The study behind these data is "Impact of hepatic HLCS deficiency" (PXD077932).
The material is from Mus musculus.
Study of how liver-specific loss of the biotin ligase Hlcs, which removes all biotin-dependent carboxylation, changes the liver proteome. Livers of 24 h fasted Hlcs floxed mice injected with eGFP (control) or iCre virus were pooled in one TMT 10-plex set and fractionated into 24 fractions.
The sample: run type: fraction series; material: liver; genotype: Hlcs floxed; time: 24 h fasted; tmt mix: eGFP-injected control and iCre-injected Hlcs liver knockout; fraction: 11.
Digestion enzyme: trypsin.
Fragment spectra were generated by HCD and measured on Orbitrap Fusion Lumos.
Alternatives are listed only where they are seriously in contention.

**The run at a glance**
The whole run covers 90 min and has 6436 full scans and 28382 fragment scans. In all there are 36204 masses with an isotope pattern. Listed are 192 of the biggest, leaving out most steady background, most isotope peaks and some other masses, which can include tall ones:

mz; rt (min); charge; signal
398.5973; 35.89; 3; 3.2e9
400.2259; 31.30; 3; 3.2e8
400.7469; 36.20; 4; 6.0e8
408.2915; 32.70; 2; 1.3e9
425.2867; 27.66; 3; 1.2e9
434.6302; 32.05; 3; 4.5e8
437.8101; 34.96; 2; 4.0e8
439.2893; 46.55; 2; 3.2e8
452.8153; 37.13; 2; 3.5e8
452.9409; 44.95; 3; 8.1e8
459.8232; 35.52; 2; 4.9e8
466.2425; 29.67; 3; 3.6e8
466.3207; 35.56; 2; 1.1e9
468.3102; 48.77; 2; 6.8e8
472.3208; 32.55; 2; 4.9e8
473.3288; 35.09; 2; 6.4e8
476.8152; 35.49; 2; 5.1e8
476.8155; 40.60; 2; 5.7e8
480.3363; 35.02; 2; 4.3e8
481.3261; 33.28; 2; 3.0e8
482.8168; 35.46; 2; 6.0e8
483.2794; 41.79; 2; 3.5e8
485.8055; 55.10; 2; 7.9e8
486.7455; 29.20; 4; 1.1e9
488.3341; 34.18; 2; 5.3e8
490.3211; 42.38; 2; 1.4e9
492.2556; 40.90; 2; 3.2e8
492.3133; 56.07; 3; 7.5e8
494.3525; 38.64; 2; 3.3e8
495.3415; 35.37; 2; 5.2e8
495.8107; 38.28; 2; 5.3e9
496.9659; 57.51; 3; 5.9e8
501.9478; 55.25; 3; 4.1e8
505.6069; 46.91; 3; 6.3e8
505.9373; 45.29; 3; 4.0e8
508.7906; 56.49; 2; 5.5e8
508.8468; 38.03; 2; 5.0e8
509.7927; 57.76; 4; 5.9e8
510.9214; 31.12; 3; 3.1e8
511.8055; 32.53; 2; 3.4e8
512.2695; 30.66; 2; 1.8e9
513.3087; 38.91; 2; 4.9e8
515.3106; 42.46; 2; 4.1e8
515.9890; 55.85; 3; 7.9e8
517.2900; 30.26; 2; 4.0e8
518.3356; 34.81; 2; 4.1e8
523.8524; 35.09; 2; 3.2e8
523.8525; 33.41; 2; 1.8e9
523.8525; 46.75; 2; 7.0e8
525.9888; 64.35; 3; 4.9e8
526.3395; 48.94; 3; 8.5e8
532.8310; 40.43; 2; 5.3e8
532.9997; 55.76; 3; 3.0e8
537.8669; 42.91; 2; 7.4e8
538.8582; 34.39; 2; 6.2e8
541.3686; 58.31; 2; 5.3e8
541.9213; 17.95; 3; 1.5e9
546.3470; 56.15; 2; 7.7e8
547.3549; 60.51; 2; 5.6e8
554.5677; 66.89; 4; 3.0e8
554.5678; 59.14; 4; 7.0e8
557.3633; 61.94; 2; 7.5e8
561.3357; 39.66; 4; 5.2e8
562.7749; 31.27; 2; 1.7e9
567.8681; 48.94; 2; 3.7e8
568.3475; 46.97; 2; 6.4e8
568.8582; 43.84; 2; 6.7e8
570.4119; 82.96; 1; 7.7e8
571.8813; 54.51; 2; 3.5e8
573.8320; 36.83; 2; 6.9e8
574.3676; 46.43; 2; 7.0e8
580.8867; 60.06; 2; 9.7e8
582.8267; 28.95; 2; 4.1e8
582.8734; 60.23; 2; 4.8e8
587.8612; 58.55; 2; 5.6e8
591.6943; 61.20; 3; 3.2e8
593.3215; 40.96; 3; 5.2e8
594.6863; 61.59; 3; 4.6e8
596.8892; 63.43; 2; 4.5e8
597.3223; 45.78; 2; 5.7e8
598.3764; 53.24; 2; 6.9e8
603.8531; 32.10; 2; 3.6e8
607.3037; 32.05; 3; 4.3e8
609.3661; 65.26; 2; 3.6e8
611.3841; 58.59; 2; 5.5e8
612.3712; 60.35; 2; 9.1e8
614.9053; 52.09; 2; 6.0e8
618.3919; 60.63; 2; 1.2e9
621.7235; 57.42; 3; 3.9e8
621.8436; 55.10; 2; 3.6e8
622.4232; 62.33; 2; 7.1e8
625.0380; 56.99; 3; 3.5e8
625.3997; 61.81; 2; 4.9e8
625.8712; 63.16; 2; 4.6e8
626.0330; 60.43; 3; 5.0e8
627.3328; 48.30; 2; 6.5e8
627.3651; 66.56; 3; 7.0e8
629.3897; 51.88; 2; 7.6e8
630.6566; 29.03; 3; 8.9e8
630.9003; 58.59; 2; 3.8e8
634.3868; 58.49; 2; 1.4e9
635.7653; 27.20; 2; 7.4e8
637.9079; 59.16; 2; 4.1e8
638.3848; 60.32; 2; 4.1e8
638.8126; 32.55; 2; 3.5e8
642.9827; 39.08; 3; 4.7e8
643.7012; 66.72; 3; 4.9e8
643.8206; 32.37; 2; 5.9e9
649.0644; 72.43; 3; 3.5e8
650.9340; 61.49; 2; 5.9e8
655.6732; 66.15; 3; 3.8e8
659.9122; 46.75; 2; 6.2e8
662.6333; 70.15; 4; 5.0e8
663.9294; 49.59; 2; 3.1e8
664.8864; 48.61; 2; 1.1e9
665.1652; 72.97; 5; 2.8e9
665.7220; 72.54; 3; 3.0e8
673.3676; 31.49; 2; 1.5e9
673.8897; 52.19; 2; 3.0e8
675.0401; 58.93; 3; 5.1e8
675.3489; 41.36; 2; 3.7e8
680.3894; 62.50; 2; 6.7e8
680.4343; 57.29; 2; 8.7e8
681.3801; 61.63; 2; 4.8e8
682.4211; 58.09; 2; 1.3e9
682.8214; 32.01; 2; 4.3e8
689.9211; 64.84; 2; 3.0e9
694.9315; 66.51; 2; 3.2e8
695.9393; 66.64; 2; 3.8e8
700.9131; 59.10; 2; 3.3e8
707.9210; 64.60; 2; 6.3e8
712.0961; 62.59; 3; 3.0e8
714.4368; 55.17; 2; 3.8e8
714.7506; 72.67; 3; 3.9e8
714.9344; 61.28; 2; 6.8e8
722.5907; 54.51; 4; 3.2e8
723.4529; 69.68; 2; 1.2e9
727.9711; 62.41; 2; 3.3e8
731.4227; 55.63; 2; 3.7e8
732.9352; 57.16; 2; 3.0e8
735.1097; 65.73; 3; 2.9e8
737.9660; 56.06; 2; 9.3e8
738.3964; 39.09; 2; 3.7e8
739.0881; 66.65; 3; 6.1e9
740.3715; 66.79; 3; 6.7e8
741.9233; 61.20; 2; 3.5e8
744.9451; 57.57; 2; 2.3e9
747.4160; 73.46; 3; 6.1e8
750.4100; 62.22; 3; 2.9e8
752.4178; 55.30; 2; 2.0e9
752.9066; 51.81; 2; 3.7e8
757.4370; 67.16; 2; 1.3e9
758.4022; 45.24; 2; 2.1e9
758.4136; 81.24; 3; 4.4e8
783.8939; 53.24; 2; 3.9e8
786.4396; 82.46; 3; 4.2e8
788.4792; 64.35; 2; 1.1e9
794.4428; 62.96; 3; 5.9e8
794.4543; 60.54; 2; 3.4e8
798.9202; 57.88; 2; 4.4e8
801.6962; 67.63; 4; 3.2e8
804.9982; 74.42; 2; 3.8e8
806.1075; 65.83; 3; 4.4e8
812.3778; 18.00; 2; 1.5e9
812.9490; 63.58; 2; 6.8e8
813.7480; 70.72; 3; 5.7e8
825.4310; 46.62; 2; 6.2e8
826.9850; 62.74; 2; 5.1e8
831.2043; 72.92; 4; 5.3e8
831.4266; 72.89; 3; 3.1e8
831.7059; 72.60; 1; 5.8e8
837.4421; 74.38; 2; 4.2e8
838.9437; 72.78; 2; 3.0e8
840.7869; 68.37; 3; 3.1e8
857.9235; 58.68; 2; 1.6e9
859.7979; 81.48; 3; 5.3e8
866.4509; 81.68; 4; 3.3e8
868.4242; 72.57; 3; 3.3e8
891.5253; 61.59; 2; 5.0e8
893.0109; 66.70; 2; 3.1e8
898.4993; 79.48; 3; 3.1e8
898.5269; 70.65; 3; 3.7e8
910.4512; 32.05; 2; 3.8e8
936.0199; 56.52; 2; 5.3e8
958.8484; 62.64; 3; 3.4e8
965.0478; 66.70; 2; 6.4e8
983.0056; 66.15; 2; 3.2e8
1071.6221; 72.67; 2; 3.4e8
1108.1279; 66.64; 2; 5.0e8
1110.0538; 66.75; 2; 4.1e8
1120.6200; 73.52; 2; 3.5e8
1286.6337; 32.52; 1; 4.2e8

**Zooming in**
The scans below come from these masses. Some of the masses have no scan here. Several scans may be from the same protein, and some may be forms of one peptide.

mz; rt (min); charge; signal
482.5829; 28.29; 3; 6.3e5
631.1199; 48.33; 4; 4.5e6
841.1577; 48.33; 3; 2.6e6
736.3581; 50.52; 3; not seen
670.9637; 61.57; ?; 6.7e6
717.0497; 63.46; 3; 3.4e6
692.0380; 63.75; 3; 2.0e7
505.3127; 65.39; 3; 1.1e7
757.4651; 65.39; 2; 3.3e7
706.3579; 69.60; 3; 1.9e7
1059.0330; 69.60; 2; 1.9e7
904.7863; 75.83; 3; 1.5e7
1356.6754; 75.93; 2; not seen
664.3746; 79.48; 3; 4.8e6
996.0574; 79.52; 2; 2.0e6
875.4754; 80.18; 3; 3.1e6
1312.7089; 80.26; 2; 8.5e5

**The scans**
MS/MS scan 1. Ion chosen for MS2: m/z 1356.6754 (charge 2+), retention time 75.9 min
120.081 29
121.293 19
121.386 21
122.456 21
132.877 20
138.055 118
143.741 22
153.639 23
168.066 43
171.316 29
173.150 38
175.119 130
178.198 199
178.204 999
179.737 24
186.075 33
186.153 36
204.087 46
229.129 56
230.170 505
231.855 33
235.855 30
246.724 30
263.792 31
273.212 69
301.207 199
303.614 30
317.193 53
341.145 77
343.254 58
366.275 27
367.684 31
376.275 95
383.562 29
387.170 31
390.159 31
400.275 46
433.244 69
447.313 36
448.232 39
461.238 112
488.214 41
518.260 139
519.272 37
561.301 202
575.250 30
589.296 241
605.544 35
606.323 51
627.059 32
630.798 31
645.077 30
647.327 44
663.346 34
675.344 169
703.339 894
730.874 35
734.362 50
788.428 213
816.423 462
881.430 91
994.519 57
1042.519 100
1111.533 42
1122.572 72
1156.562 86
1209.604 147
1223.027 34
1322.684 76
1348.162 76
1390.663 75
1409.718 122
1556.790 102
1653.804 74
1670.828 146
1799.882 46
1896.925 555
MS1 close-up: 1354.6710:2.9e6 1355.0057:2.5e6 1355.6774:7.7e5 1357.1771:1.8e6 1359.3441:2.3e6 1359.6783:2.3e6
Peptide: (+229.16)-AC(+57.02)GANLPENFSISQIFSQAMAAR (confident, 99%)
Protein: Bifunctional epoxide hydrolase 2 (Ephx2, P34914)
Identified fragments: imm. F = 120.081; y1 = 175.119; y2-NH3 = 229.129; whole tag = 230.170; a1 = 273.212; b1 = 301.207; y3 = 317.193; int(PEN) = 341.145; a2 = 433.244; y4 = 448.232; b2 = 461.238; int(PENF) = 488.214; b3 = 518.260; y5 = 519.272; a4 = 561.301; b4 = 589.296; y6 = 647.327; a5 = 675.344; b5 = 703.339; y7 = 734.362; a6 = 788.428; b6 = 816.423; y8 = 881.430; y9 = 994.519; b8 = 1042.519; y10 = 1122.572; b9 = 1156.562; y11 = 1209.604; y12 = 1322.684; p-NH3²⁺ = 1348.162; b11 = 1390.663; y13 = 1409.718; y14 = 1556.790; y15-NH3 = 1653.804; y15 = 1670.828; y16 = 1799.882; y17 = 1896.925

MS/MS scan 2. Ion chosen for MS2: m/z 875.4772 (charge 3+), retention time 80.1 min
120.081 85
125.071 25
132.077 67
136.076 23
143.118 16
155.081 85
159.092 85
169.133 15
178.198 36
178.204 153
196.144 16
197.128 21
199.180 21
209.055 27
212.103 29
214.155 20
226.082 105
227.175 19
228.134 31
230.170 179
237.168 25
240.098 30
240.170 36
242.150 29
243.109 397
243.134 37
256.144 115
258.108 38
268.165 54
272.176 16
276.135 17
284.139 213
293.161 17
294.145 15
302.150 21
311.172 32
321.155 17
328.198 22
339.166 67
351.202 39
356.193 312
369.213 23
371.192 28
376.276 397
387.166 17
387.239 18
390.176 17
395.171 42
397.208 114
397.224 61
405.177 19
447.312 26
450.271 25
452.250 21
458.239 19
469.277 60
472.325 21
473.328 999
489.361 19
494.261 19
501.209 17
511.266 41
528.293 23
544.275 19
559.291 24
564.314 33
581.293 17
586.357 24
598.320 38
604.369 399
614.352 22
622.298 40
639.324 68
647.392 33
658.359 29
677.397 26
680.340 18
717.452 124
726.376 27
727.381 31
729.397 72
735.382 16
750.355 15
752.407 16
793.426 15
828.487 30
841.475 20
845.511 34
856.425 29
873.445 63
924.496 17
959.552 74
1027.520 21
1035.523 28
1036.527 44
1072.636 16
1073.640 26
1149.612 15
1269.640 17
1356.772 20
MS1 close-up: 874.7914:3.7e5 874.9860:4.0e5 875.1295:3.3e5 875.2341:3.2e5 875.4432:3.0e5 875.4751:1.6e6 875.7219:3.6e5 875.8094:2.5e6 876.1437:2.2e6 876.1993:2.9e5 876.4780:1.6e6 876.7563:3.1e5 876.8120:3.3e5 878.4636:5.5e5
Peptide: NQLLEQFPGIEPWLNQIMPK(+229.16) (confident, 99%)
Protein: Malignant T-cell-amplified sequence 1 (Mcts1, Q9DB27)
Identified fragments: imm. F = 120.081; int(PG) = 155.081; imm. W = 159.092; int(LL-CO) = 199.180; int(QL-CO) = 214.155; b2-NH3 = 226.082; int(LL) = 227.175; int(LN) = 228.134; whole tag = 230.170; y2²⁺ = 237.168; int(EQ-H2O) = 240.098; int(QL) = 242.150; b2 = 243.109; int(LE) = 243.134; int(PW-CO) = 256.144; int(EQ) = 258.108; int(PGI) = 268.165; int(QF) = 276.135; int(PW) = 284.139; int(FPG) = 302.150; a3 = 328.198; b3-NH3 = 339.166; b3 = 356.193; int(LEQ) = 371.192; y1 = 376.276; int(EQF-H2O) = 387.166; int(PGIE) = 397.208; int(PWL) = 397.224; int(EQF) = 405.177; b4-NH3 = 452.250; b4 = 469.277; y2 = 473.328; int(PGIEP) = 494.261; int(PWLN) = 511.266; b5-NH3 = 581.293; y3-H2O = 586.357; b5 = 598.320; y3 = 604.369; int(PWLNQ) = 639.324; int(PGIEPW) = 680.340; y4 = 717.452; b6 = 726.376; int(PWLNQI) = 752.407; y5-NH3 = 828.487; y5 = 845.511; b7-NH3 = 856.425; b7 = 873.445; y6 = 959.552; b9 = 1027.520; y7 = 1072.636; b11 = 1269.640

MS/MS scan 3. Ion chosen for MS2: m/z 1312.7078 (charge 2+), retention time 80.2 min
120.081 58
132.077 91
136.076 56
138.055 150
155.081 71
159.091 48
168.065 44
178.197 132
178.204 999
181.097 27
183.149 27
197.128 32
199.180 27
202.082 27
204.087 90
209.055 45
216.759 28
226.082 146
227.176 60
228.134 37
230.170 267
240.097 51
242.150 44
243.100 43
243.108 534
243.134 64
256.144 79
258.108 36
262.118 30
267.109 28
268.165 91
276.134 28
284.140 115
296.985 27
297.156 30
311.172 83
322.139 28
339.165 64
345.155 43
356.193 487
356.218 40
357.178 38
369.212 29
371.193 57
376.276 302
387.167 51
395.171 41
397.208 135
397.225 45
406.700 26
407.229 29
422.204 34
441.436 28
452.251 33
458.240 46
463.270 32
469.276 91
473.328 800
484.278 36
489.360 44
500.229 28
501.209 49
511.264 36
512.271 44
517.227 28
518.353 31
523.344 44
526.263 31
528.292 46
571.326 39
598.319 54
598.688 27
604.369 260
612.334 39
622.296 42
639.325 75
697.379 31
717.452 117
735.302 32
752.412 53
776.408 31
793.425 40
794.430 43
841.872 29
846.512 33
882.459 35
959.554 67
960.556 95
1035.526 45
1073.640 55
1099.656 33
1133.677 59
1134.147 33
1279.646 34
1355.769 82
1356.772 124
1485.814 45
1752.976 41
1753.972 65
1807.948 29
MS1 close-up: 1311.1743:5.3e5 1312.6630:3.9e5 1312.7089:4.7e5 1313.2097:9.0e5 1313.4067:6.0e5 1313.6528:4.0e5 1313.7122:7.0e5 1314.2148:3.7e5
The same neutral mass as scan 2, in a different charge state and at about the same time. Shared peaks include that scan's b3, b4, b5, y1, y2, y3, y4 and y6.
Peptide: NQLLEQFPGIEPWLNQIMPK(+229.16) (confident, 98%)
Protein: Malignant T-cell-amplified sequence 1 (Mcts1, Q9DB27)
Identified fragments: imm. F = 120.081; imm. W = 159.091; b2-NH3 = 226.082; whole tag = 230.170; b2 = 243.108; int(PGI) = 268.165; b3-NH3 = 339.165; b3 = 356.193; int(LLE) = 356.218; int(LEQ) = 371.193; y1 = 376.276; int(PGIE) = 397.208; int(PWL) = 397.225; b4-NH3 = 452.251; b4 = 469.276; y2 = 473.328; int(QLLE) = 484.278; int(PWLN) = 511.264; int(IEPW) = 526.263; b5 = 598.319; y3 = 604.369; int(PWLNQ) = 639.325; y4 = 717.452; int(PWLNQI) = 752.412; y6 = 959.554; y9 = 1355.769; y9 M+1 = 1356.772

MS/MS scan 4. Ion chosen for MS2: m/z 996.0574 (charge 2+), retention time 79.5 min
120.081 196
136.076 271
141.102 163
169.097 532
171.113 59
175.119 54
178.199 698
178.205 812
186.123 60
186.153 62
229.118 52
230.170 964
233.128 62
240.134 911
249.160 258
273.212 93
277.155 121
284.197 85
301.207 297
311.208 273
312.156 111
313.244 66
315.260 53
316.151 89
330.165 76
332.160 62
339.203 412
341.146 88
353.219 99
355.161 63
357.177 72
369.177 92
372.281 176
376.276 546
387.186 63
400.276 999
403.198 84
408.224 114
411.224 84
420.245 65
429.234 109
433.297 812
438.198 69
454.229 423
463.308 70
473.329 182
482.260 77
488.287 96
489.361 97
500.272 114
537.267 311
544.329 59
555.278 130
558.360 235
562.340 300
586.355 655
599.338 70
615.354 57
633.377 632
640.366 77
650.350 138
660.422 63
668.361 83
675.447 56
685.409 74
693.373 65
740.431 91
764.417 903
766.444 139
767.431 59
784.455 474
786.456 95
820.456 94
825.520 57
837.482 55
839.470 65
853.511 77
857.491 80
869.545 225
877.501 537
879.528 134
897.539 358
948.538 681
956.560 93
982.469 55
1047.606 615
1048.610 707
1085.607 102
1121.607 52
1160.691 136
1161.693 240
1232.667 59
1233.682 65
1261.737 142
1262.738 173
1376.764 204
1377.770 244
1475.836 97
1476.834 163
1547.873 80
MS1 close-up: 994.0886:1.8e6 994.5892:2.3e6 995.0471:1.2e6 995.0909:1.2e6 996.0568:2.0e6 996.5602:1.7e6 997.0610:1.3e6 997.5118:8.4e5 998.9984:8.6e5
Peptide: LYPAAVDTIVAIMAEGK(+229.16) (confident, 99%)
Protein: Malignant T-cell-amplified sequence 1 (Mcts1, Q9DB27)
Identified fragments: imm. Y = 136.076; whole tag = 230.170; int(PAA) = 240.134; a2 = 249.160; b2 = 277.155; int(IVA) = 284.197; int(DTI-H2O) = 312.156; int(VDT) = 316.151; int(DTI) = 330.165; int(YPA) = 332.160; int(PAAV) = 339.203; int(AAVD) = 357.177; y1 = 376.276; int(AVDT) = 387.186; int(YPAA) = 403.198; int(VDTI) = 429.234; y2 = 433.297; int(PAAVD) = 454.229; y3-H2O = 544.329; int(PAAVDT) = 555.278; y3 = 562.340; b6 = 615.354; y4 = 633.377; y5 = 764.417; y6 = 877.501; y7 = 948.538; y8 = 1047.606; y8 M+1 = 1048.610; y9 = 1160.691; y10 = 1261.737; y10 M+1 = 1262.738; y11 = 1376.764; y11 M+1 = 1377.770; y12 = 1475.836; y12 M+1 = 1476.834

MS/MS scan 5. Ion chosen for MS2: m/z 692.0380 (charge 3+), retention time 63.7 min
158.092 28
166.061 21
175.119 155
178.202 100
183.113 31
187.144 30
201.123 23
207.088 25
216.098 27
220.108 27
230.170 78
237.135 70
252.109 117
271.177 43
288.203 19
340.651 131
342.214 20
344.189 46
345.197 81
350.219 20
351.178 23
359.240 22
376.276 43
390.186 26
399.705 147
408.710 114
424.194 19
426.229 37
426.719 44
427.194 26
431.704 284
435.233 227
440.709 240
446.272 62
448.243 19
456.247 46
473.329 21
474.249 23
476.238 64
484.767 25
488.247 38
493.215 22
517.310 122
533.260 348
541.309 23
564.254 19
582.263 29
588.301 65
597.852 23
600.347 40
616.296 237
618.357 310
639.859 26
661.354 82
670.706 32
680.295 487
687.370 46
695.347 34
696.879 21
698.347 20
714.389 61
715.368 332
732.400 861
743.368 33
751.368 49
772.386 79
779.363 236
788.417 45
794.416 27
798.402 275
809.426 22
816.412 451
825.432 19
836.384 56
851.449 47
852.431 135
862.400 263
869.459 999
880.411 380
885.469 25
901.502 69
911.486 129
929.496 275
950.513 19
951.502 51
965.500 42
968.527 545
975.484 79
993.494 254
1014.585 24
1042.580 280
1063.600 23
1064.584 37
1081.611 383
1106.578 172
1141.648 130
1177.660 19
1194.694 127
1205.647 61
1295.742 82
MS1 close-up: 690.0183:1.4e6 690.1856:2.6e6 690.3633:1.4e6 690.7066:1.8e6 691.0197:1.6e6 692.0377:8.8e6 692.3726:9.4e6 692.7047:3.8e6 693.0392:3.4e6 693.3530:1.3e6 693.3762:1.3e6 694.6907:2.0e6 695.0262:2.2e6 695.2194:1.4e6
Peptide: (+229.16)-DMGM(+15.99)VTILVHNTASALR (confident, 99%)
Protein: Bifunctional epoxide hydrolase 2 (Ephx2, P34914)
Identified fragments: y1-NH3 = 158.092; y1 = 175.119; int(VT-H2O) = 183.113; int(VT) = 201.123; int(NT) = 216.098; whole tag = 230.170; int(VH) = 237.135; int(HN) = 252.109; y2-NH3 = 271.177; y2 = 288.203; y3-NH3 = 342.214; b1 = 345.197; int(LVH) = 350.219; int(VHN) = 351.178; y3 = 359.240; int(HNTA) = 424.194; y8-H2O²⁺ = 426.229; y8-NH3²⁺ = 426.719; y8²⁺ = 435.233; y4 = 446.272; a2 = 448.243; b2 = 476.238; y9²⁺ = 484.767; y5 = 517.310; b3 = 533.260; y10²⁺ = 541.309; y11²⁺ = 597.852; y6-H2O = 600.347; b4-CH4SO = 616.296; y6 = 618.357; y12-NH3²⁺ = 639.859; p-CH4SO³⁺ = 670.706; b4 = 680.295; y7-H2O = 714.389; y7-NH3 = 715.368; y7 = 732.400; a5 = 751.368; b5 = 779.363; b6-CH4SO = 816.412; y8-H2O = 851.449; y8-NH3 = 852.431; b6-H2O = 862.400; y8 = 869.459; b6 = 880.411; b7-CH4SO = 929.496; y9-NH3 = 951.502; a7 = 965.500; y9 = 968.527; b7-H2O = 975.484; b7 = 993.494; b8-CH4SO = 1042.580; y10-H2O = 1063.600; y10-NH3 = 1064.584; y10 = 1081.611; b8 = 1106.578; b9-CH4SO = 1141.648; y11-NH3 = 1177.660; y11 = 1194.694; b9 = 1205.647; y12 = 1295.742

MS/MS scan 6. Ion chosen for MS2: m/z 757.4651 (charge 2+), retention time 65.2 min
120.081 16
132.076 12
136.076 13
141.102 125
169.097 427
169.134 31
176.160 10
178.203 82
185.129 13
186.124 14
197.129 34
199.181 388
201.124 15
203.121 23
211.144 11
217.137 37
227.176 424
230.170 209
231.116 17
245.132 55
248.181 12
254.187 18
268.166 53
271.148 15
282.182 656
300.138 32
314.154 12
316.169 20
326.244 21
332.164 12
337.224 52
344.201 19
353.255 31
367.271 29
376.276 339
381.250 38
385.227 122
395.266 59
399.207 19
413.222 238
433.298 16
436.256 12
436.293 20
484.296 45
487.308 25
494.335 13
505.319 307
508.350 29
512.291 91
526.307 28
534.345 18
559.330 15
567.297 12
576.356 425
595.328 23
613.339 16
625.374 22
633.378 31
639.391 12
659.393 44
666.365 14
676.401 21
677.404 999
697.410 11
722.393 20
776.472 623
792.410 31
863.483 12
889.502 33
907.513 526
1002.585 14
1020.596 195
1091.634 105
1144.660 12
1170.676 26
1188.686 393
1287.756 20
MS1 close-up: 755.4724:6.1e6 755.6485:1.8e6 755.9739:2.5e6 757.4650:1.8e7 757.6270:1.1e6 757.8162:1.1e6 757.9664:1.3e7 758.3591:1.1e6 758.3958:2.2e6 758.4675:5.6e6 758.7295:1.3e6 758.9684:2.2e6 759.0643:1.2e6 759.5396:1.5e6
Peptide: ILVPALMVTAEK(+229.16) (confident, 99%)
Protein: Bifunctional epoxide hydrolase 2 (Ephx2, P34914)
Identified fragments: int(PA-CO) = 141.102; int(PA) = 169.097; int(VP-CO) = 169.134; int(AL) = 185.129; int(VP) = 197.129; a2 = 199.181; int(VT) = 201.124; int(MV-CO) = 203.121; int(LM-CO) = 217.137; b2 = 227.176; whole tag = 230.170; int(MV) = 231.116; int(LM) = 245.132; int(VPA) = 268.166; int(PAL) = 282.182; int(MVT-H2O) = 314.154; int(ALM) = 316.169; b3 = 326.244; int(MVT) = 332.164; int(LMV) = 344.201; y1 = 376.276; int(LVPA) = 381.250; int(PALM) = 413.222; y2-H2O = 487.308; b5 = 494.335; y2 = 505.319; int(PALMV) = 512.291; y3-NH3 = 559.330; y3 = 576.356; int(PALMVT) = 613.339; y4-H2O = 659.393; y4 = 677.404; y5 = 776.472; y6-H2O = 889.502; y6 = 907.513; y7-H2O = 1002.585; y7 = 1020.596; y8 = 1091.634; y9-H2O = 1170.676; y9 = 1188.686; y10 = 1287.756

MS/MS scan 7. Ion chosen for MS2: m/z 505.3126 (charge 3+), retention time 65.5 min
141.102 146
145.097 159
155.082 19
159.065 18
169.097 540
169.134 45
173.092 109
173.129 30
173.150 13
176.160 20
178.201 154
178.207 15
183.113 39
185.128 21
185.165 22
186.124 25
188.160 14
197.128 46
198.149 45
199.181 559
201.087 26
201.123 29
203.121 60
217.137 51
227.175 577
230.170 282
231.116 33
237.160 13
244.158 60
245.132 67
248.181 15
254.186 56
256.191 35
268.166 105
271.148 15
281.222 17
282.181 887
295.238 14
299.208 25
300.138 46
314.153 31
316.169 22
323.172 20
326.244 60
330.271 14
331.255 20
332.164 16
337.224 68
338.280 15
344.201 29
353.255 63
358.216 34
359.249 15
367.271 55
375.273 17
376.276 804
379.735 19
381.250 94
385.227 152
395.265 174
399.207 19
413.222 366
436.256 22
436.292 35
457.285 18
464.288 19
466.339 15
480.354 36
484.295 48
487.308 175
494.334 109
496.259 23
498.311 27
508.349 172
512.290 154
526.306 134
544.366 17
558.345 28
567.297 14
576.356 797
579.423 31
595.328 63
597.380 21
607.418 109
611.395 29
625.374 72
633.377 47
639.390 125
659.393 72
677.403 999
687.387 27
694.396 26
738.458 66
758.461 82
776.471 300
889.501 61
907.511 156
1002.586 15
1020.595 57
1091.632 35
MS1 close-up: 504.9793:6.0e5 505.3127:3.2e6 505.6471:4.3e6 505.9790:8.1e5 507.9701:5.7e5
Same neutral mass as scan 6, in a different charge state and at about the same time. Shared peaks include scan 6's b5, y1, y3, y4, y5, y6, y7 and y8.
Peptide: ILVPALMVTAEK(+229.16) (confident, 99%)
Protein: Bifunctional epoxide hydrolase 2 (Ephx2, P34914)
Identified fragments: int(PA-CO) = 141.102; int(TA-CO) = 145.097; int(TA-H2O) = 155.082; int(PA) = 169.097; int(VP-CO) = 169.134; int(TA) = 173.092; int(VT-CO) = 173.129; int(VT-H2O) = 183.113; int(AL) = 185.128; int(VP) = 197.128; a2 = 199.181; int(AE) = 201.087; int(VT) = 201.123; int(MV-CO) = 203.121; int(LM-CO) = 217.137; b2 = 227.175; whole tag = 230.170; int(MV) = 231.116; y2-H2O²⁺ = 244.158; int(LM) = 245.132; int(VPA) = 268.166; int(PAL) = 282.181; int(MVT-H2O) = 314.153; int(ALM) = 316.169; b3 = 326.244; int(MVT) = 332.164; int(LMV) = 344.201; y1-NH3 = 359.249; y1 = 376.276; y5-H2O²⁺ = 379.735; int(LVPA) = 381.250; int(PALM) = 413.222; a5 = 466.339; y2-H2O = 487.308; b5 = 494.334; int(PALMV) = 512.290; y3-H2O = 558.345; y3 = 576.356; a6 = 579.423; b6 = 607.418; y4-H2O = 659.393; y4 = 677.403; b7 = 738.458; y5-H2O = 758.461; y5 = 776.471; y6-H2O = 889.501; y6 = 907.511; y7-H2O = 1002.586; y7 = 1020.595; y8 = 1091.632

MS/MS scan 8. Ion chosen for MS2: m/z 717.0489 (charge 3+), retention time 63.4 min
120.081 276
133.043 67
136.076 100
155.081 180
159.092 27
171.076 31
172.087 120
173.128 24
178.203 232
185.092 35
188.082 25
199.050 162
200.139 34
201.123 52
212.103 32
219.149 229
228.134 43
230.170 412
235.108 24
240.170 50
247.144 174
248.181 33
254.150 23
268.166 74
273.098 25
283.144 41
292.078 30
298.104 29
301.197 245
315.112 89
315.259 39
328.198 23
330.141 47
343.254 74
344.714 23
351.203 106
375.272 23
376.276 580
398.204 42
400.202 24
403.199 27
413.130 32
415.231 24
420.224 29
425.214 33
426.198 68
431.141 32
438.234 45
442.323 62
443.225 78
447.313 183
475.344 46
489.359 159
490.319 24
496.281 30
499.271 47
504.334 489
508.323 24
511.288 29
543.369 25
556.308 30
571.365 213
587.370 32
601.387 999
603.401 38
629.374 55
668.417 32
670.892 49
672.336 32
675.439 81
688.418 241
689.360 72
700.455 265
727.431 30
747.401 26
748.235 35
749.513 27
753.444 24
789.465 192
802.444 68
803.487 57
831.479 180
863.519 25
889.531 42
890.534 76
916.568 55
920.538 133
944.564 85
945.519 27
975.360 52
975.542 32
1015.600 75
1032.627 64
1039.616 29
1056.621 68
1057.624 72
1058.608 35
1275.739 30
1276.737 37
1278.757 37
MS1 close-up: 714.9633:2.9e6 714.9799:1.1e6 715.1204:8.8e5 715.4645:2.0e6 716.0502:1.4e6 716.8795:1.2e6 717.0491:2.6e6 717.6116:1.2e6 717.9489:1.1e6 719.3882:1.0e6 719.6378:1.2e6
Peptide: FVLSGANIMC(+57.02)PGLTSPGAK(+229.16) (confident, 99%)
Protein: Malignant T-cell-amplified sequence 1 (Mcts1, Q9DB27) (or a close relative)
Identified fragments: imm. F = 120.081; imm. C(cam) = 133.043; int(PG) = 155.081; int(LS-CO) = 173.128; int(SP) = 185.092; int(NI-CO) = 200.139; int(LS) = 201.123; a2 = 219.149; int(NI) = 228.134; whole tag = 230.170; b2 = 247.144; int(PGL) = 268.166; int(MC(+57.02)) = 292.078; y4²⁺ = 301.197; int(C(+57.02)PG) = 315.112; int(SGAN) = 330.141; y5²⁺ = 344.714; y1 = 376.276; y2 = 447.313; y3 = 504.334; y4 = 601.387; b7-NH3 = 672.336; y5 = 688.418; b7 = 689.360; y6 = 789.465; b8 = 802.444; y9 = 1056.621; y9 M+1 = 1057.624

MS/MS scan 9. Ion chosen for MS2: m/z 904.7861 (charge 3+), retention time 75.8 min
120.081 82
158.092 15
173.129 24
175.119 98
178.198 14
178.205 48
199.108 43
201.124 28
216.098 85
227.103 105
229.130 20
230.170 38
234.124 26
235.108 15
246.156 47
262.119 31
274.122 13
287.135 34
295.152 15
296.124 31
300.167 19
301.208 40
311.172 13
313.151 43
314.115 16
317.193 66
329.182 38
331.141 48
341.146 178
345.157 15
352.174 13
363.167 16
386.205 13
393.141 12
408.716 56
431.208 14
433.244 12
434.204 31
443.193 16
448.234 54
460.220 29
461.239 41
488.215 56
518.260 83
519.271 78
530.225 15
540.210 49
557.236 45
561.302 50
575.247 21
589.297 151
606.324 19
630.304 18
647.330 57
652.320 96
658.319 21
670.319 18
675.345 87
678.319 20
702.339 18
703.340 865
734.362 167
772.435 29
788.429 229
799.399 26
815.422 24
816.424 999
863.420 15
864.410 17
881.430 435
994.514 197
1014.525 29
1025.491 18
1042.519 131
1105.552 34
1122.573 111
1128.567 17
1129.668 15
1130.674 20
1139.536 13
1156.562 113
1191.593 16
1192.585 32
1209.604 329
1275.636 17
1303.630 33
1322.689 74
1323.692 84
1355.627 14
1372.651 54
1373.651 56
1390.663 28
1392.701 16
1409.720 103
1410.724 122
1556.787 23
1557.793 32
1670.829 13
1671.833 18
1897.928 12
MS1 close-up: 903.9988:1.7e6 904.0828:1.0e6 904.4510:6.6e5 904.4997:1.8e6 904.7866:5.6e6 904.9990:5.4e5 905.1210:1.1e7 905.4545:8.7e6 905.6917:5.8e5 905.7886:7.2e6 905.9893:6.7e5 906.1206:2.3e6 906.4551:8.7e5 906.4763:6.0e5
The same neutral mass as scan 1, at another charge and at about the same time. The peaks in common include that scan's y8, y9, y10, y11, y12, y13, y14 and y15.
Peptide: (+229.16)-AC(+57.02)GANLPENFSISQIFSQAMAAR (confident, 99%)
Protein: Bifunctional epoxide hydrolase 2 (Ephx2, P34914)
Identified fragments: imm. F = 120.081; y1-NH3 = 158.092; int(SI-CO) = 173.129; y1 = 175.119; int(PE-CO) = 199.108; int(SI) = 201.124; int(SQ) = 216.098; int(PE) = 227.103; y2-NH3 = 229.130; whole tag = 230.170; int(NF-CO) = 234.124; int(FS) = 235.108; y2 = 246.156; int(NF) = 262.119; int(AMA) = 274.122; int(SQA) = 287.135; y3-NH3 = 300.167; b1 = 301.208; int(ISQ-H2O) = 311.172; y3 = 317.193; int(ISQ) = 329.182; int(QAM) = 331.141; int(PEN) = 341.146; int(AMAA) = 345.157; int(FSQ) = 363.167; y4-NH3 = 431.208; a2 = 433.244; int(FSQA) = 434.204; y4 = 448.234; b2 = 461.239; int(PENF) = 488.215; b3 = 518.260; y5 = 519.271; a4 = 561.302; int(PENFS) = 575.247; b4 = 589.297; y6-NH3 = 630.304; y6 = 647.330; a5 = 675.345; b5 = 703.340; y7 = 734.362; a6 = 788.429; b6-NH3 = 799.399; b6 = 816.424; y8-H2O = 863.420; y8-NH3 = 864.410; y8 = 881.430; y9 = 994.514; a8 = 1014.525; b8-NH3 = 1025.491; b8 = 1042.519; y10-NH3 = 1105.552; y10 = 1122.573; a9 = 1128.567; b9-NH3 = 1139.536; b9 = 1156.562; y11-H2O = 1191.593; y11-NH3 = 1192.585; y11 = 1209.604; a10 = 1275.636; b10 = 1303.630; y12 = 1322.689; y12 M+1 = 1323.692; b11-H2O = 1372.651; b11-H2O M+1 = 1373.651; b11 = 1390.663; y13-NH3 = 1392.701; y13 = 1409.720; y13 M+1 = 1410.724; y14 = 1556.787; y14 M+1 = 1557.793; y15 = 1670.829; y15 M+1 = 1671.833

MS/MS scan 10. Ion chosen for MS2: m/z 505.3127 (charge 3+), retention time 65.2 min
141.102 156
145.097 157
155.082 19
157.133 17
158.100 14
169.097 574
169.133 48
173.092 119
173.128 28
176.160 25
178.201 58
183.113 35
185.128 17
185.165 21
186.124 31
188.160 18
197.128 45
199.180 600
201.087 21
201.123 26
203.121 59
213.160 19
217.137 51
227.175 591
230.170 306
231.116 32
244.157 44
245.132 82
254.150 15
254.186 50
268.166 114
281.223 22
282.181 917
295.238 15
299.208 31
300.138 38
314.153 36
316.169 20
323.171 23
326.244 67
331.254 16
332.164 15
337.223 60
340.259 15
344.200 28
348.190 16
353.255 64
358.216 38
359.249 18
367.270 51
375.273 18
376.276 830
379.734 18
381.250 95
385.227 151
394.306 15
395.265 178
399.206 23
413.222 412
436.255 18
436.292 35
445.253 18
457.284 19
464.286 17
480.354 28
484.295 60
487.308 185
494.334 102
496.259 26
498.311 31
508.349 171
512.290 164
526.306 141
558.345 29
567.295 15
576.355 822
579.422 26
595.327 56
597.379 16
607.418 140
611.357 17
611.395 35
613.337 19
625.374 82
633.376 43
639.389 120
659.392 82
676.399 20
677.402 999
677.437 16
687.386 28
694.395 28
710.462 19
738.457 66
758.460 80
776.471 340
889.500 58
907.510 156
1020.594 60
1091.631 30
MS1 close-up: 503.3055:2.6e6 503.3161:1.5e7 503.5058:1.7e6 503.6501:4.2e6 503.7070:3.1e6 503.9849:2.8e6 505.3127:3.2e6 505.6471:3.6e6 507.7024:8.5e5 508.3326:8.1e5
The same precursor as scan 7 and at about the same time. The peaks in common include that scan's b7, y1, y3, y4, y5, y6, y7 and y8.
Peptide: ILVPALMVTAEK(+229.16) (confident, 99%)
Protein: Bifunctional epoxide hydrolase 2 (Ephx2, P34914)
Identified fragments: int(PA-CO) = 141.102; int(TA-CO) = 145.097; int(TA-H2O) = 155.082; int(AL-CO) = 157.133; int(PA) = 169.097; int(VP-CO) = 169.133; int(TA) = 173.092; int(VT-CO) = 173.128; int(VT-H2O) = 183.113; int(AL) = 185.128; int(LV-CO) = 185.165; int(VP) = 197.128; a2 = 199.180; int(AE) = 201.087; int(VT) = 201.123; int(MV-CO) = 203.121; int(LV) = 213.160; int(LM-CO) = 217.137; b2 = 227.175; whole tag = 230.170; int(MV) = 231.116; y2-H2O²⁺ = 244.157; int(LM) = 245.132; int(VPA) = 268.166; int(PAL) = 282.181; int(MVT-H2O) = 314.153; int(ALM) = 316.169; b3 = 326.244; int(MVT) = 332.164; int(LMV) = 344.200; y1-NH3 = 359.249; y1 = 376.276; y5-H2O²⁺ = 379.734; int(LVPA) = 381.250; int(PALM) = 413.222; y6-H2O²⁺ = 445.253; y2-H2O = 487.308; b5 = 494.334; int(PALMV) = 512.290; y3-H2O = 558.345; y3 = 576.355; a6 = 579.422; b6 = 607.418; int(PALMVT) = 613.337; y4-H2O = 659.392; y4 = 677.402; a7 = 710.462; b7 = 738.457; y5-H2O = 758.460; y5 = 776.471; y6-H2O = 889.500; y6 = 907.510; y7 = 1020.594; y8 = 1091.631

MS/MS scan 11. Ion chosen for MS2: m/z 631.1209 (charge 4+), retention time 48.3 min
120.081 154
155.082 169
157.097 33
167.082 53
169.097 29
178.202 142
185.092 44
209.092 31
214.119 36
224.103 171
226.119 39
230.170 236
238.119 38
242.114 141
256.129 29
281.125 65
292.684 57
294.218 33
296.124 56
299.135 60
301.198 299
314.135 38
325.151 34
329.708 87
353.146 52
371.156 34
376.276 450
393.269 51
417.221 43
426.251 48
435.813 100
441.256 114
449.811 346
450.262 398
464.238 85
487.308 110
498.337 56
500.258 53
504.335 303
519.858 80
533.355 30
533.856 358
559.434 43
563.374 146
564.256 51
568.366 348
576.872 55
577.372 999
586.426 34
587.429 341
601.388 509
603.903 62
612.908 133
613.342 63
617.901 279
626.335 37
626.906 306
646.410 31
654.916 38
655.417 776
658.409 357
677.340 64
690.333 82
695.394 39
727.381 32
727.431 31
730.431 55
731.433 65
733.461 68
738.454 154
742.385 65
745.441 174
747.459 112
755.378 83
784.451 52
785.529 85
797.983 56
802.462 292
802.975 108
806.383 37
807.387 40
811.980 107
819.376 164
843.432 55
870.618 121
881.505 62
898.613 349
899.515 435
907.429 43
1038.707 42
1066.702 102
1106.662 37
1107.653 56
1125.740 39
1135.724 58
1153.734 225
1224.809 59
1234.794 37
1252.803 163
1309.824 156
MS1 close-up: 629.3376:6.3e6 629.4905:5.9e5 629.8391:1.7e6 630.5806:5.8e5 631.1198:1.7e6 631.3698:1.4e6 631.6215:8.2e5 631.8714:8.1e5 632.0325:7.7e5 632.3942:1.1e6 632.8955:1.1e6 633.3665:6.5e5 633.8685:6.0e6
Peptide: (+229.16)-K(+229.16)PTLPASVGPSEPGSGPQK(+229.16) (confident, 99%)
Protein: HCLS1-binding protein 3 (Hs1bp3, Q3TC93)
Identified fragments: int(GP) = 155.082; int(VG) = 157.097; int(PS-H2O) = 167.082; int(PA) = 169.097; int(PS) = 185.092; int(GPS-H2O) = 224.103; int(PQ) = 226.119; whole tag = 230.170; int(PAS-H2O) = 238.119; int(GPS) = 242.114; int(PAS) = 256.129; y3-NH3²⁺ = 292.684; b1²⁺ = 294.218; int(PSE-H2O) = 296.124; int(PGSG) = 299.135; y3²⁺ = 301.198; int(PSE) = 314.135; y4²⁺ = 329.708; int(GPSE) = 371.156; y1 = 376.276; b3²⁺ = 393.269; y7-H2O²⁺ = 441.256; b4²⁺ = 449.811; y7²⁺ = 450.262; y2-NH3 = 487.308; b5²⁺ = 498.337; y2 = 504.335; b6²⁺ = 533.856; a1 = 559.434; b7-H2O²⁺ = 568.366; b7²⁺ = 577.372; b1 = 587.429; y3 = 601.388; b8-H2O²⁺ = 617.901; y11-H2O²⁺ = 626.335; b8²⁺ = 626.906; b9-H2O²⁺ = 646.410; b9²⁺ = 655.417; y4 = 658.409; y5-H2O = 727.431; b11-H2O²⁺ = 738.454; y5 = 745.441; b11²⁺ = 747.459; y6-H2O = 784.451; b3 = 785.529; y6 = 802.462; b12-H2O²⁺ = 802.975; b12²⁺ = 811.980; a4 = 870.618; y7-H2O = 881.505; b4 = 898.613; y7 = 899.515; a6 = 1038.707; b6 = 1066.702; a7 = 1125.740; b7-H2O = 1135.724; b7 = 1153.734; a8 = 1224.809; b8-H2O = 1234.794; b8 = 1252.803; b9 = 1309.824

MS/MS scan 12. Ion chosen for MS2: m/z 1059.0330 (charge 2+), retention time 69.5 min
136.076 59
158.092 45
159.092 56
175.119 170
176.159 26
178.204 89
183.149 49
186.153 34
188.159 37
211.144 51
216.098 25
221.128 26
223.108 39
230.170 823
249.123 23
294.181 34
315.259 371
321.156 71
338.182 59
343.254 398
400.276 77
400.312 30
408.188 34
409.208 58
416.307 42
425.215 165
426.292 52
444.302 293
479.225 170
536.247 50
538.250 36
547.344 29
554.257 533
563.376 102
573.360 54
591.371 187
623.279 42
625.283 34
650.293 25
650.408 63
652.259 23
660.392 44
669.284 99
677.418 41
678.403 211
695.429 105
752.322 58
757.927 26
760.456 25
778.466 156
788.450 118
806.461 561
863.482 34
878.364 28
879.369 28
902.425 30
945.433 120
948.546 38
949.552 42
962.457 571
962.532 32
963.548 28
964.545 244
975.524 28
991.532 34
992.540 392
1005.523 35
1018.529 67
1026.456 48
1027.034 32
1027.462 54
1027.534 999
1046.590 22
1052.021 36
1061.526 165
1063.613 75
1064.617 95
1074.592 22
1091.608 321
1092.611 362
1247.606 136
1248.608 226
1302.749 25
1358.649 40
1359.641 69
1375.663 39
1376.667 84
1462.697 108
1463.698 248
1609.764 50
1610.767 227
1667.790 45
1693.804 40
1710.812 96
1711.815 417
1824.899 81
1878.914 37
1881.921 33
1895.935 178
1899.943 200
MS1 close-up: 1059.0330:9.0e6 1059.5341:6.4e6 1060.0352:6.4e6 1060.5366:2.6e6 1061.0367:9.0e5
Peptide: (+229.16)-ITFSQWVPLM(+15.99)DESYR (confident, 99%)
Protein: Bifunctional epoxide hydrolase 2 (Ephx2, P34914)
Identified fragments: imm. Y = 136.076; y1-NH3 = 158.092; imm. W = 159.092; y1 = 175.119; whole tag = 230.170; a1 = 315.259; y2-NH3 = 321.156; y2 = 338.182; b1 = 343.254; y3-NH3 = 408.188; a2 = 416.307; y3 = 425.215; b2-H2O = 426.292; b2 = 444.302; y4-H2O = 536.247; y4 = 554.257; a3 = 563.376; b3-H2O = 573.360; b3 = 591.371; a4 = 650.408; y5-NH3 = 652.259; b4-H2O = 660.392; y5 = 669.284; b4 = 678.403; y6-CH4SO = 752.322; a5 = 778.466; b5-H2O = 788.450; b5 = 806.461; y8-CH4SO = 962.457; a6 = 964.545; b6 = 992.540; y8 = 1026.456; p-CH4SO²⁺ = 1027.034; y8 M+1 = 1027.462; y9-CH4SO = 1061.526; a7 = 1063.613; a7 M+1 = 1064.617; b7-NH3 = 1074.592; b7 = 1091.608; b7 M+1 = 1092.611; y10-CH4SO = 1247.606; y11-CH4SO = 1375.663; y12-CH4SO = 1462.697; y13-CH4SO = 1609.764; y14-CH4SO = 1710.812

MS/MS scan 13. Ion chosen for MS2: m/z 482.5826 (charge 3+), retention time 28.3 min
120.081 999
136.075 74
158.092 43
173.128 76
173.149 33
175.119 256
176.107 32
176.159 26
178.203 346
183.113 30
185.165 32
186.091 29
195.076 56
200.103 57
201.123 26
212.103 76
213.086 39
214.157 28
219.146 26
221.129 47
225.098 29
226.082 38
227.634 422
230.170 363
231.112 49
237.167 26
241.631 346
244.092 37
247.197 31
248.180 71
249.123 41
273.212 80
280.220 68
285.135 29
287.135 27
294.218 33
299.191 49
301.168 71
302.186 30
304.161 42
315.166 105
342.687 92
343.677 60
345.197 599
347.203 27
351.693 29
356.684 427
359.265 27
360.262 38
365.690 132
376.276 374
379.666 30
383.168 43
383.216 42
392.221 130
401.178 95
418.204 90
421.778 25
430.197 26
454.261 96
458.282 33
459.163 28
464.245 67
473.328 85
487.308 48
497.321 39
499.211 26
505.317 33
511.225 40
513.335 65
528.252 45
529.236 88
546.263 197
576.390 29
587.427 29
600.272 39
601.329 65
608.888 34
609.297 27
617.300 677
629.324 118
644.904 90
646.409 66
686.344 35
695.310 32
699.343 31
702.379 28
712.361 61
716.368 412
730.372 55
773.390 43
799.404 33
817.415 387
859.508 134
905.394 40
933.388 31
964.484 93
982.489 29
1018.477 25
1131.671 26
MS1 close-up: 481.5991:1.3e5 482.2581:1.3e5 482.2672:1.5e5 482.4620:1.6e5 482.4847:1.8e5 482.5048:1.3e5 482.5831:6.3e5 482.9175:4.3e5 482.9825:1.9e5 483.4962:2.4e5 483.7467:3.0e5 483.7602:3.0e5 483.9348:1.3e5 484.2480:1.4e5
Peptide: (+229.16)-N(+0.98)HFTVAQNER (confident, 99%)
Protein: Sulfotransferase 1C2 (Sult1c2, Q9D939)
Identified fragments: imm. F = 120.081; y1-NH3 = 158.092; int(TV-CO) = 173.128; y1 = 175.119; int(TV-H2O) = 183.113; int(AQ) = 200.103; int(TV) = 201.123; int(FT-CO) = 221.129; int(NE-H2O) = 226.082; whole tag = 230.170; int(FT-H2O) = 231.112; b2²⁺ = 241.631; int(NE) = 244.092; int(FT) = 249.123; int(HF) = 285.135; y2-NH3 = 287.135; y2 = 304.161; b3²⁺ = 315.166; b1 = 345.197; b4-H2O²⁺ = 356.684; b4²⁺ = 365.690; y3-NH3 = 401.178; y3 = 418.204; a2 = 454.261; b2-H2O = 464.245; y4-H2O = 528.252; y4-NH3 = 529.236; y4 = 546.263; y5-NH3 = 600.272; a3 = 601.329; y5 = 617.300; b3 = 629.324; y6-NH3 = 699.343; a4 = 702.379; b4-H2O = 712.361; y6 = 716.368; b4 = 730.372; y7-H2O = 799.404; y7 = 817.415; y8 = 964.484

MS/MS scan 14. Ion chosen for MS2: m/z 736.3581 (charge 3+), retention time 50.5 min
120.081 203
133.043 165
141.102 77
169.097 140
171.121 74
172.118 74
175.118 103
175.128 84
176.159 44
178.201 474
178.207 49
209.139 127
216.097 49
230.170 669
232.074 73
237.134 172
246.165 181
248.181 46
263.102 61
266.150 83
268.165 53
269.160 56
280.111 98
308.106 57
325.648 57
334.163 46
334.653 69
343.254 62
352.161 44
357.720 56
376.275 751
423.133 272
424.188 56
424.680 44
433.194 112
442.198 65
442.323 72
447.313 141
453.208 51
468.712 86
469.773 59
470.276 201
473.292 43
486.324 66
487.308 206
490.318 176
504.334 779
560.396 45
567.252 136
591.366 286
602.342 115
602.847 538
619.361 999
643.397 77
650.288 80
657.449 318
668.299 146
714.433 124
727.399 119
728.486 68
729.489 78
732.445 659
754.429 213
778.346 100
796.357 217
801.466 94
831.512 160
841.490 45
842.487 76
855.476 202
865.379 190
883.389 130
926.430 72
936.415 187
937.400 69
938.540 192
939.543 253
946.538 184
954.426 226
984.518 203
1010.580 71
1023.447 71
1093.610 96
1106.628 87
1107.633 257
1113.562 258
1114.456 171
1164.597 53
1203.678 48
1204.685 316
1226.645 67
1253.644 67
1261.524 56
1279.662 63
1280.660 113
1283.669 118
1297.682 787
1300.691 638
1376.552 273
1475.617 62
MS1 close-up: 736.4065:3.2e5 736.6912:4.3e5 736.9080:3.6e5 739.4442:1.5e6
Peptide: HVDTNTQSAC(+57.02)FDVIDQK(+229.16) (confident, 99%)
Protein: Protein PRRC2C (Prrc2c, Q3TLH4)
Identified fragments: imm. F = 120.081; imm. C(cam) = 133.043; a2 = 209.139; int(TN) = 216.097; whole tag = 230.170; int(AC(+57.02)) = 232.074; b2 = 237.134; int(FD) = 263.102; int(C(+57.02)F-CO) = 280.111; int(C(+57.02)F) = 308.106; b6-H2O²⁺ = 325.648; b6²⁺ = 334.653; b3 = 352.161; y4-H2O²⁺ = 357.720; y1 = 376.275; int(C(+57.02)FD) = 423.133; b8-H2O²⁺ = 433.194; b8²⁺ = 442.198; b4 = 453.208; b9-H2O²⁺ = 468.712; y2-H2O = 486.324; y2-NH3 = 487.308; y2 = 504.334; b5 = 567.252; y3 = 619.361; b6-H2O = 650.288; b6 = 668.299; y4-H2O = 714.433; y4 = 732.445; b7-H2O = 778.346; b7 = 796.357; y5 = 831.512; b8-H2O = 865.379; b8 = 883.389; a9 = 926.430; b9-H2O = 936.415; b9-NH3 = 937.400; y6 = 946.538; b9 = 954.426; y7 = 1093.610; b10 = 1114.456; y8 = 1253.644; b11 = 1261.524; b12 = 1376.552; b13 = 1475.617

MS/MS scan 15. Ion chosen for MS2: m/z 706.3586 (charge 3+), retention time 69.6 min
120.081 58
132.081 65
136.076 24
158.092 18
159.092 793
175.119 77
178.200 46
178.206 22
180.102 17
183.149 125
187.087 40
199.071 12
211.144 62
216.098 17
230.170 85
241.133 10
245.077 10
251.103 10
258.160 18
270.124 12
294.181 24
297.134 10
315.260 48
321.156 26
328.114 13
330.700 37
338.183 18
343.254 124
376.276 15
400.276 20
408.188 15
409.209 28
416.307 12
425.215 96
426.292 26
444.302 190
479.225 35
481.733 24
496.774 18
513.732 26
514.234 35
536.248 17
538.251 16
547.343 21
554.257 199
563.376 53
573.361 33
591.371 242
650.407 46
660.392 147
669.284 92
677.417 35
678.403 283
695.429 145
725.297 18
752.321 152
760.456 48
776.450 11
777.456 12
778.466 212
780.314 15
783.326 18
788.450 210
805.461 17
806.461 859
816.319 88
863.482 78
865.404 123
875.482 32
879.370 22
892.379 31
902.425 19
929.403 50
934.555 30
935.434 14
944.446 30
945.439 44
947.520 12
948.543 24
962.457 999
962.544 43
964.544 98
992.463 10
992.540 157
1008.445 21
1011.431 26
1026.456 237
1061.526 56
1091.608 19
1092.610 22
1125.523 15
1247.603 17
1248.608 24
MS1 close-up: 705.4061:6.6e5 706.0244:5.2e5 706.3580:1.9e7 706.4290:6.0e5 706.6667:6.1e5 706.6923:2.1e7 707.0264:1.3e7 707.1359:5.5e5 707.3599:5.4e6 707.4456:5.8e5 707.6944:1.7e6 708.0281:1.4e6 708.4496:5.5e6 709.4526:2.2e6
The same neutral mass as scan 12, in a different charge state and at about the same time. Shared peaks include scan 12's b6, b7, y1, y2, y3, y4, y5 and y8.
Peptide: (+229.16)-ITFSQWVPLM(+15.99)DESYR (confident, 99%)
Protein: Bifunctional epoxide hydrolase 2 (Ephx2, P34914)
Identified fragments: imm. F = 120.081; imm. Y = 136.076; y1-NH3 = 158.092; imm. W = 159.092; y1 = 175.119; int(PL-CO) = 183.149; int(PL) = 211.144; int(SQ) = 216.098; whole tag = 230.170; int(DE) = 245.077; int(SY) = 251.103; a1 = 315.260; y2-NH3 = 321.156; y2 = 338.183; b1 = 343.254; y3-NH3 = 408.188; a2 = 416.307; y3 = 425.215; b2-H2O = 426.292; b2 = 444.302; y8-CH4SO²⁺ = 481.733; y8²⁺ = 513.732; y4-H2O = 536.248; y4 = 554.257; a3 = 563.376; b3-H2O = 573.361; b3 = 591.371; a4 = 650.407; b4-H2O = 660.392; y5 = 669.284; b4 = 678.403; y6-CH4SO = 752.321; a5 = 778.466; b5-H2O = 788.450; b5 = 806.461; y6 = 816.319; y7-CH4SO = 865.404; y7 = 929.403; y8-CH4SO = 962.457; a6 = 964.544; b6 = 992.540; y8-H2O = 1008.445; y8 = 1026.456; y9-CH4SO = 1061.526; b7 = 1091.608; b7 M+1 = 1092.610; y9 = 1125.523; y10-CH4SO = 1247.603; y10-CH4SO M+1 = 1248.608

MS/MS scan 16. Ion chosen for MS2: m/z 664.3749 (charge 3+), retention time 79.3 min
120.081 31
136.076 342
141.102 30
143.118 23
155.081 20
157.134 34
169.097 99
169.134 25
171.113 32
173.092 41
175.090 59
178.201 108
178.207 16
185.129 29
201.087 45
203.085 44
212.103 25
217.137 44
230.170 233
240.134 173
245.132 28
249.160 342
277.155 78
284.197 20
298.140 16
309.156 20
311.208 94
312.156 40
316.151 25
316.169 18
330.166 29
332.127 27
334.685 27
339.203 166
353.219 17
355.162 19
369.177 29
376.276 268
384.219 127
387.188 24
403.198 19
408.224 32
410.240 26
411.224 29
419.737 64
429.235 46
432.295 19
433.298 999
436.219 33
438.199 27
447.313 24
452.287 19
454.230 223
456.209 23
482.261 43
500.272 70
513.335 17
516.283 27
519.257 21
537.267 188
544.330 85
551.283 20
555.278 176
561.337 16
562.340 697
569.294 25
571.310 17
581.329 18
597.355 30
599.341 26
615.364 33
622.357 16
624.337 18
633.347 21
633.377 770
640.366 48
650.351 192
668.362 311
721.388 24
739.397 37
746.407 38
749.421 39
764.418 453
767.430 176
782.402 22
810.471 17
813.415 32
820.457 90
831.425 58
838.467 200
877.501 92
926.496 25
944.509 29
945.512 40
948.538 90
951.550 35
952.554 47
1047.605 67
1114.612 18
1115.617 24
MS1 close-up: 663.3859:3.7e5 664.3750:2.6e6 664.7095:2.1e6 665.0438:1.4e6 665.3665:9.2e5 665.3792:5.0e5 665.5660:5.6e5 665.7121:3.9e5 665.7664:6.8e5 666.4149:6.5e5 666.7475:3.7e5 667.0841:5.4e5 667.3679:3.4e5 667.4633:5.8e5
Same neutral mass as scan 4, in a different charge state and at about the same time. Shared peaks include that scan's y1, y2, y3, y4, y5, y6, y7 and y8.
Peptide: LYPAAVDTIVAIMAEGK(+229.16) (confident, 99%)
Protein: Malignant T-cell-amplified sequence 1 (Mcts1, Q9DB27)
Identified fragments: imm. Y = 136.076; int(PA-CO) = 141.102; int(AV-CO) = 143.118; int(AI-CO) = 157.134; int(PA) = 169.097; int(AV) = 171.113; int(AE-CO) = 173.092; int(MA-CO) = 175.090; int(AI) = 185.129; int(AE) = 201.087; int(MA) = 203.085; int(IM-CO) = 217.137; whole tag = 230.170; int(PAA) = 240.134; int(IM) = 245.132; a2 = 249.160; b2 = 277.155; int(IVA) = 284.197; int(VDT-H2O) = 298.140; int(DTI-H2O) = 312.156; int(VDT) = 316.151; int(AIM) = 316.169; int(DTI) = 330.166; int(MAE) = 332.127; int(PAAV) = 339.203; y1 = 376.276; int(AVDT) = 387.188; int(YPAA) = 403.198; int(VDTI) = 429.235; y2 = 433.298; int(PAAVD) = 454.230; b5 = 516.283; y3-H2O = 544.330; int(PAAVDT) = 555.278; y3 = 562.340; y4-H2O = 615.364; y4 = 633.377; y5-H2O = 746.407; y5 = 764.418; b8-H2O = 813.415; b8 = 831.425; y6 = 877.501; b9-H2O = 926.496; b9 = 944.509; y7 = 948.538; y8 = 1047.605; b11 = 1114.612; b11 M+1 = 1115.617

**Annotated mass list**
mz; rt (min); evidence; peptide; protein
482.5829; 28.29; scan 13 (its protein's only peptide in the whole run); (+229.16)-N(+0.98)HFTVAQNER; Sult1c2 (rests on one peptide)
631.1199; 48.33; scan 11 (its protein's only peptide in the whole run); (+229.16)-K(+229.16)PTLPASVGPSEPGSGPQK(+229.16); Hs1bp3 (rests on one peptide)
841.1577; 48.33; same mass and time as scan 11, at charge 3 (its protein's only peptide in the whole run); (+229.16)-K(+229.16)PTLPASVGPSEPGSGPQK(+229.16); Hs1bp3 (rests on one peptide)
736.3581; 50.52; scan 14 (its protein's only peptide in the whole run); HVDTNTQSAC(+57.02)FDVIDQK(+229.16); Prrc2c (rests on one peptide)
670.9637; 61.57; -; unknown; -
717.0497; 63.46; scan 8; FVLSGANIMC(+57.02)PGLTSPGAK(+229.16); Mcts1 (or a close relative)
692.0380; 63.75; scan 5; (+229.16)-DMGM(+15.99)VTILVHNTASALR; Ephx2
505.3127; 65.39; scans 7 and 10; ILVPALMVTAEK(+229.16); Ephx2
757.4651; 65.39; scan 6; ILVPALMVTAEK(+229.16); Ephx2
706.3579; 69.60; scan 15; (+229.16)-ITFSQWVPLM(+15.99)DESYR; Ephx2
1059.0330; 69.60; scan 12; (+229.16)-ITFSQWVPLM(+15.99)DESYR; Ephx2
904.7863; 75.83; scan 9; (+229.16)-AC(+57.02)GANLPENFSISQIFSQAMAAR; Ephx2
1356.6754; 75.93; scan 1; (+229.16)-AC(+57.02)GANLPENFSISQIFSQAMAAR; Ephx2
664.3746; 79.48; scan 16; LYPAAVDTIVAIMAEGK(+229.16); Mcts1
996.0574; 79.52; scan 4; LYPAAVDTIVAIMAEGK(+229.16); Mcts1
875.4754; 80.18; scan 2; NQLLEQFPGIEPWLNQIMPK(+229.16); Mcts1
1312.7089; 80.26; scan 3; NQLLEQFPGIEPWLNQIMPK(+229.16); Mcts1

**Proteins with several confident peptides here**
- Scans 1, 5, 6, 7, 9, 10, 12 and 15: 4 peptides of Bifunctional epoxide hydrolase 2 (Ephx2, P34914). These scans cover residues 58-72, 77-99, 195-211 and 483-494 of its 554 residues.
- Scans 2, 3, 4, 8 and 16: 3 peptides of Malignant T-cell-amplified sequence 1 (Mcts1, Q9DB27). These scans cover residues 27-46 and 104-139 of its 181 residues. 1 of the peptides could also come from a close relative.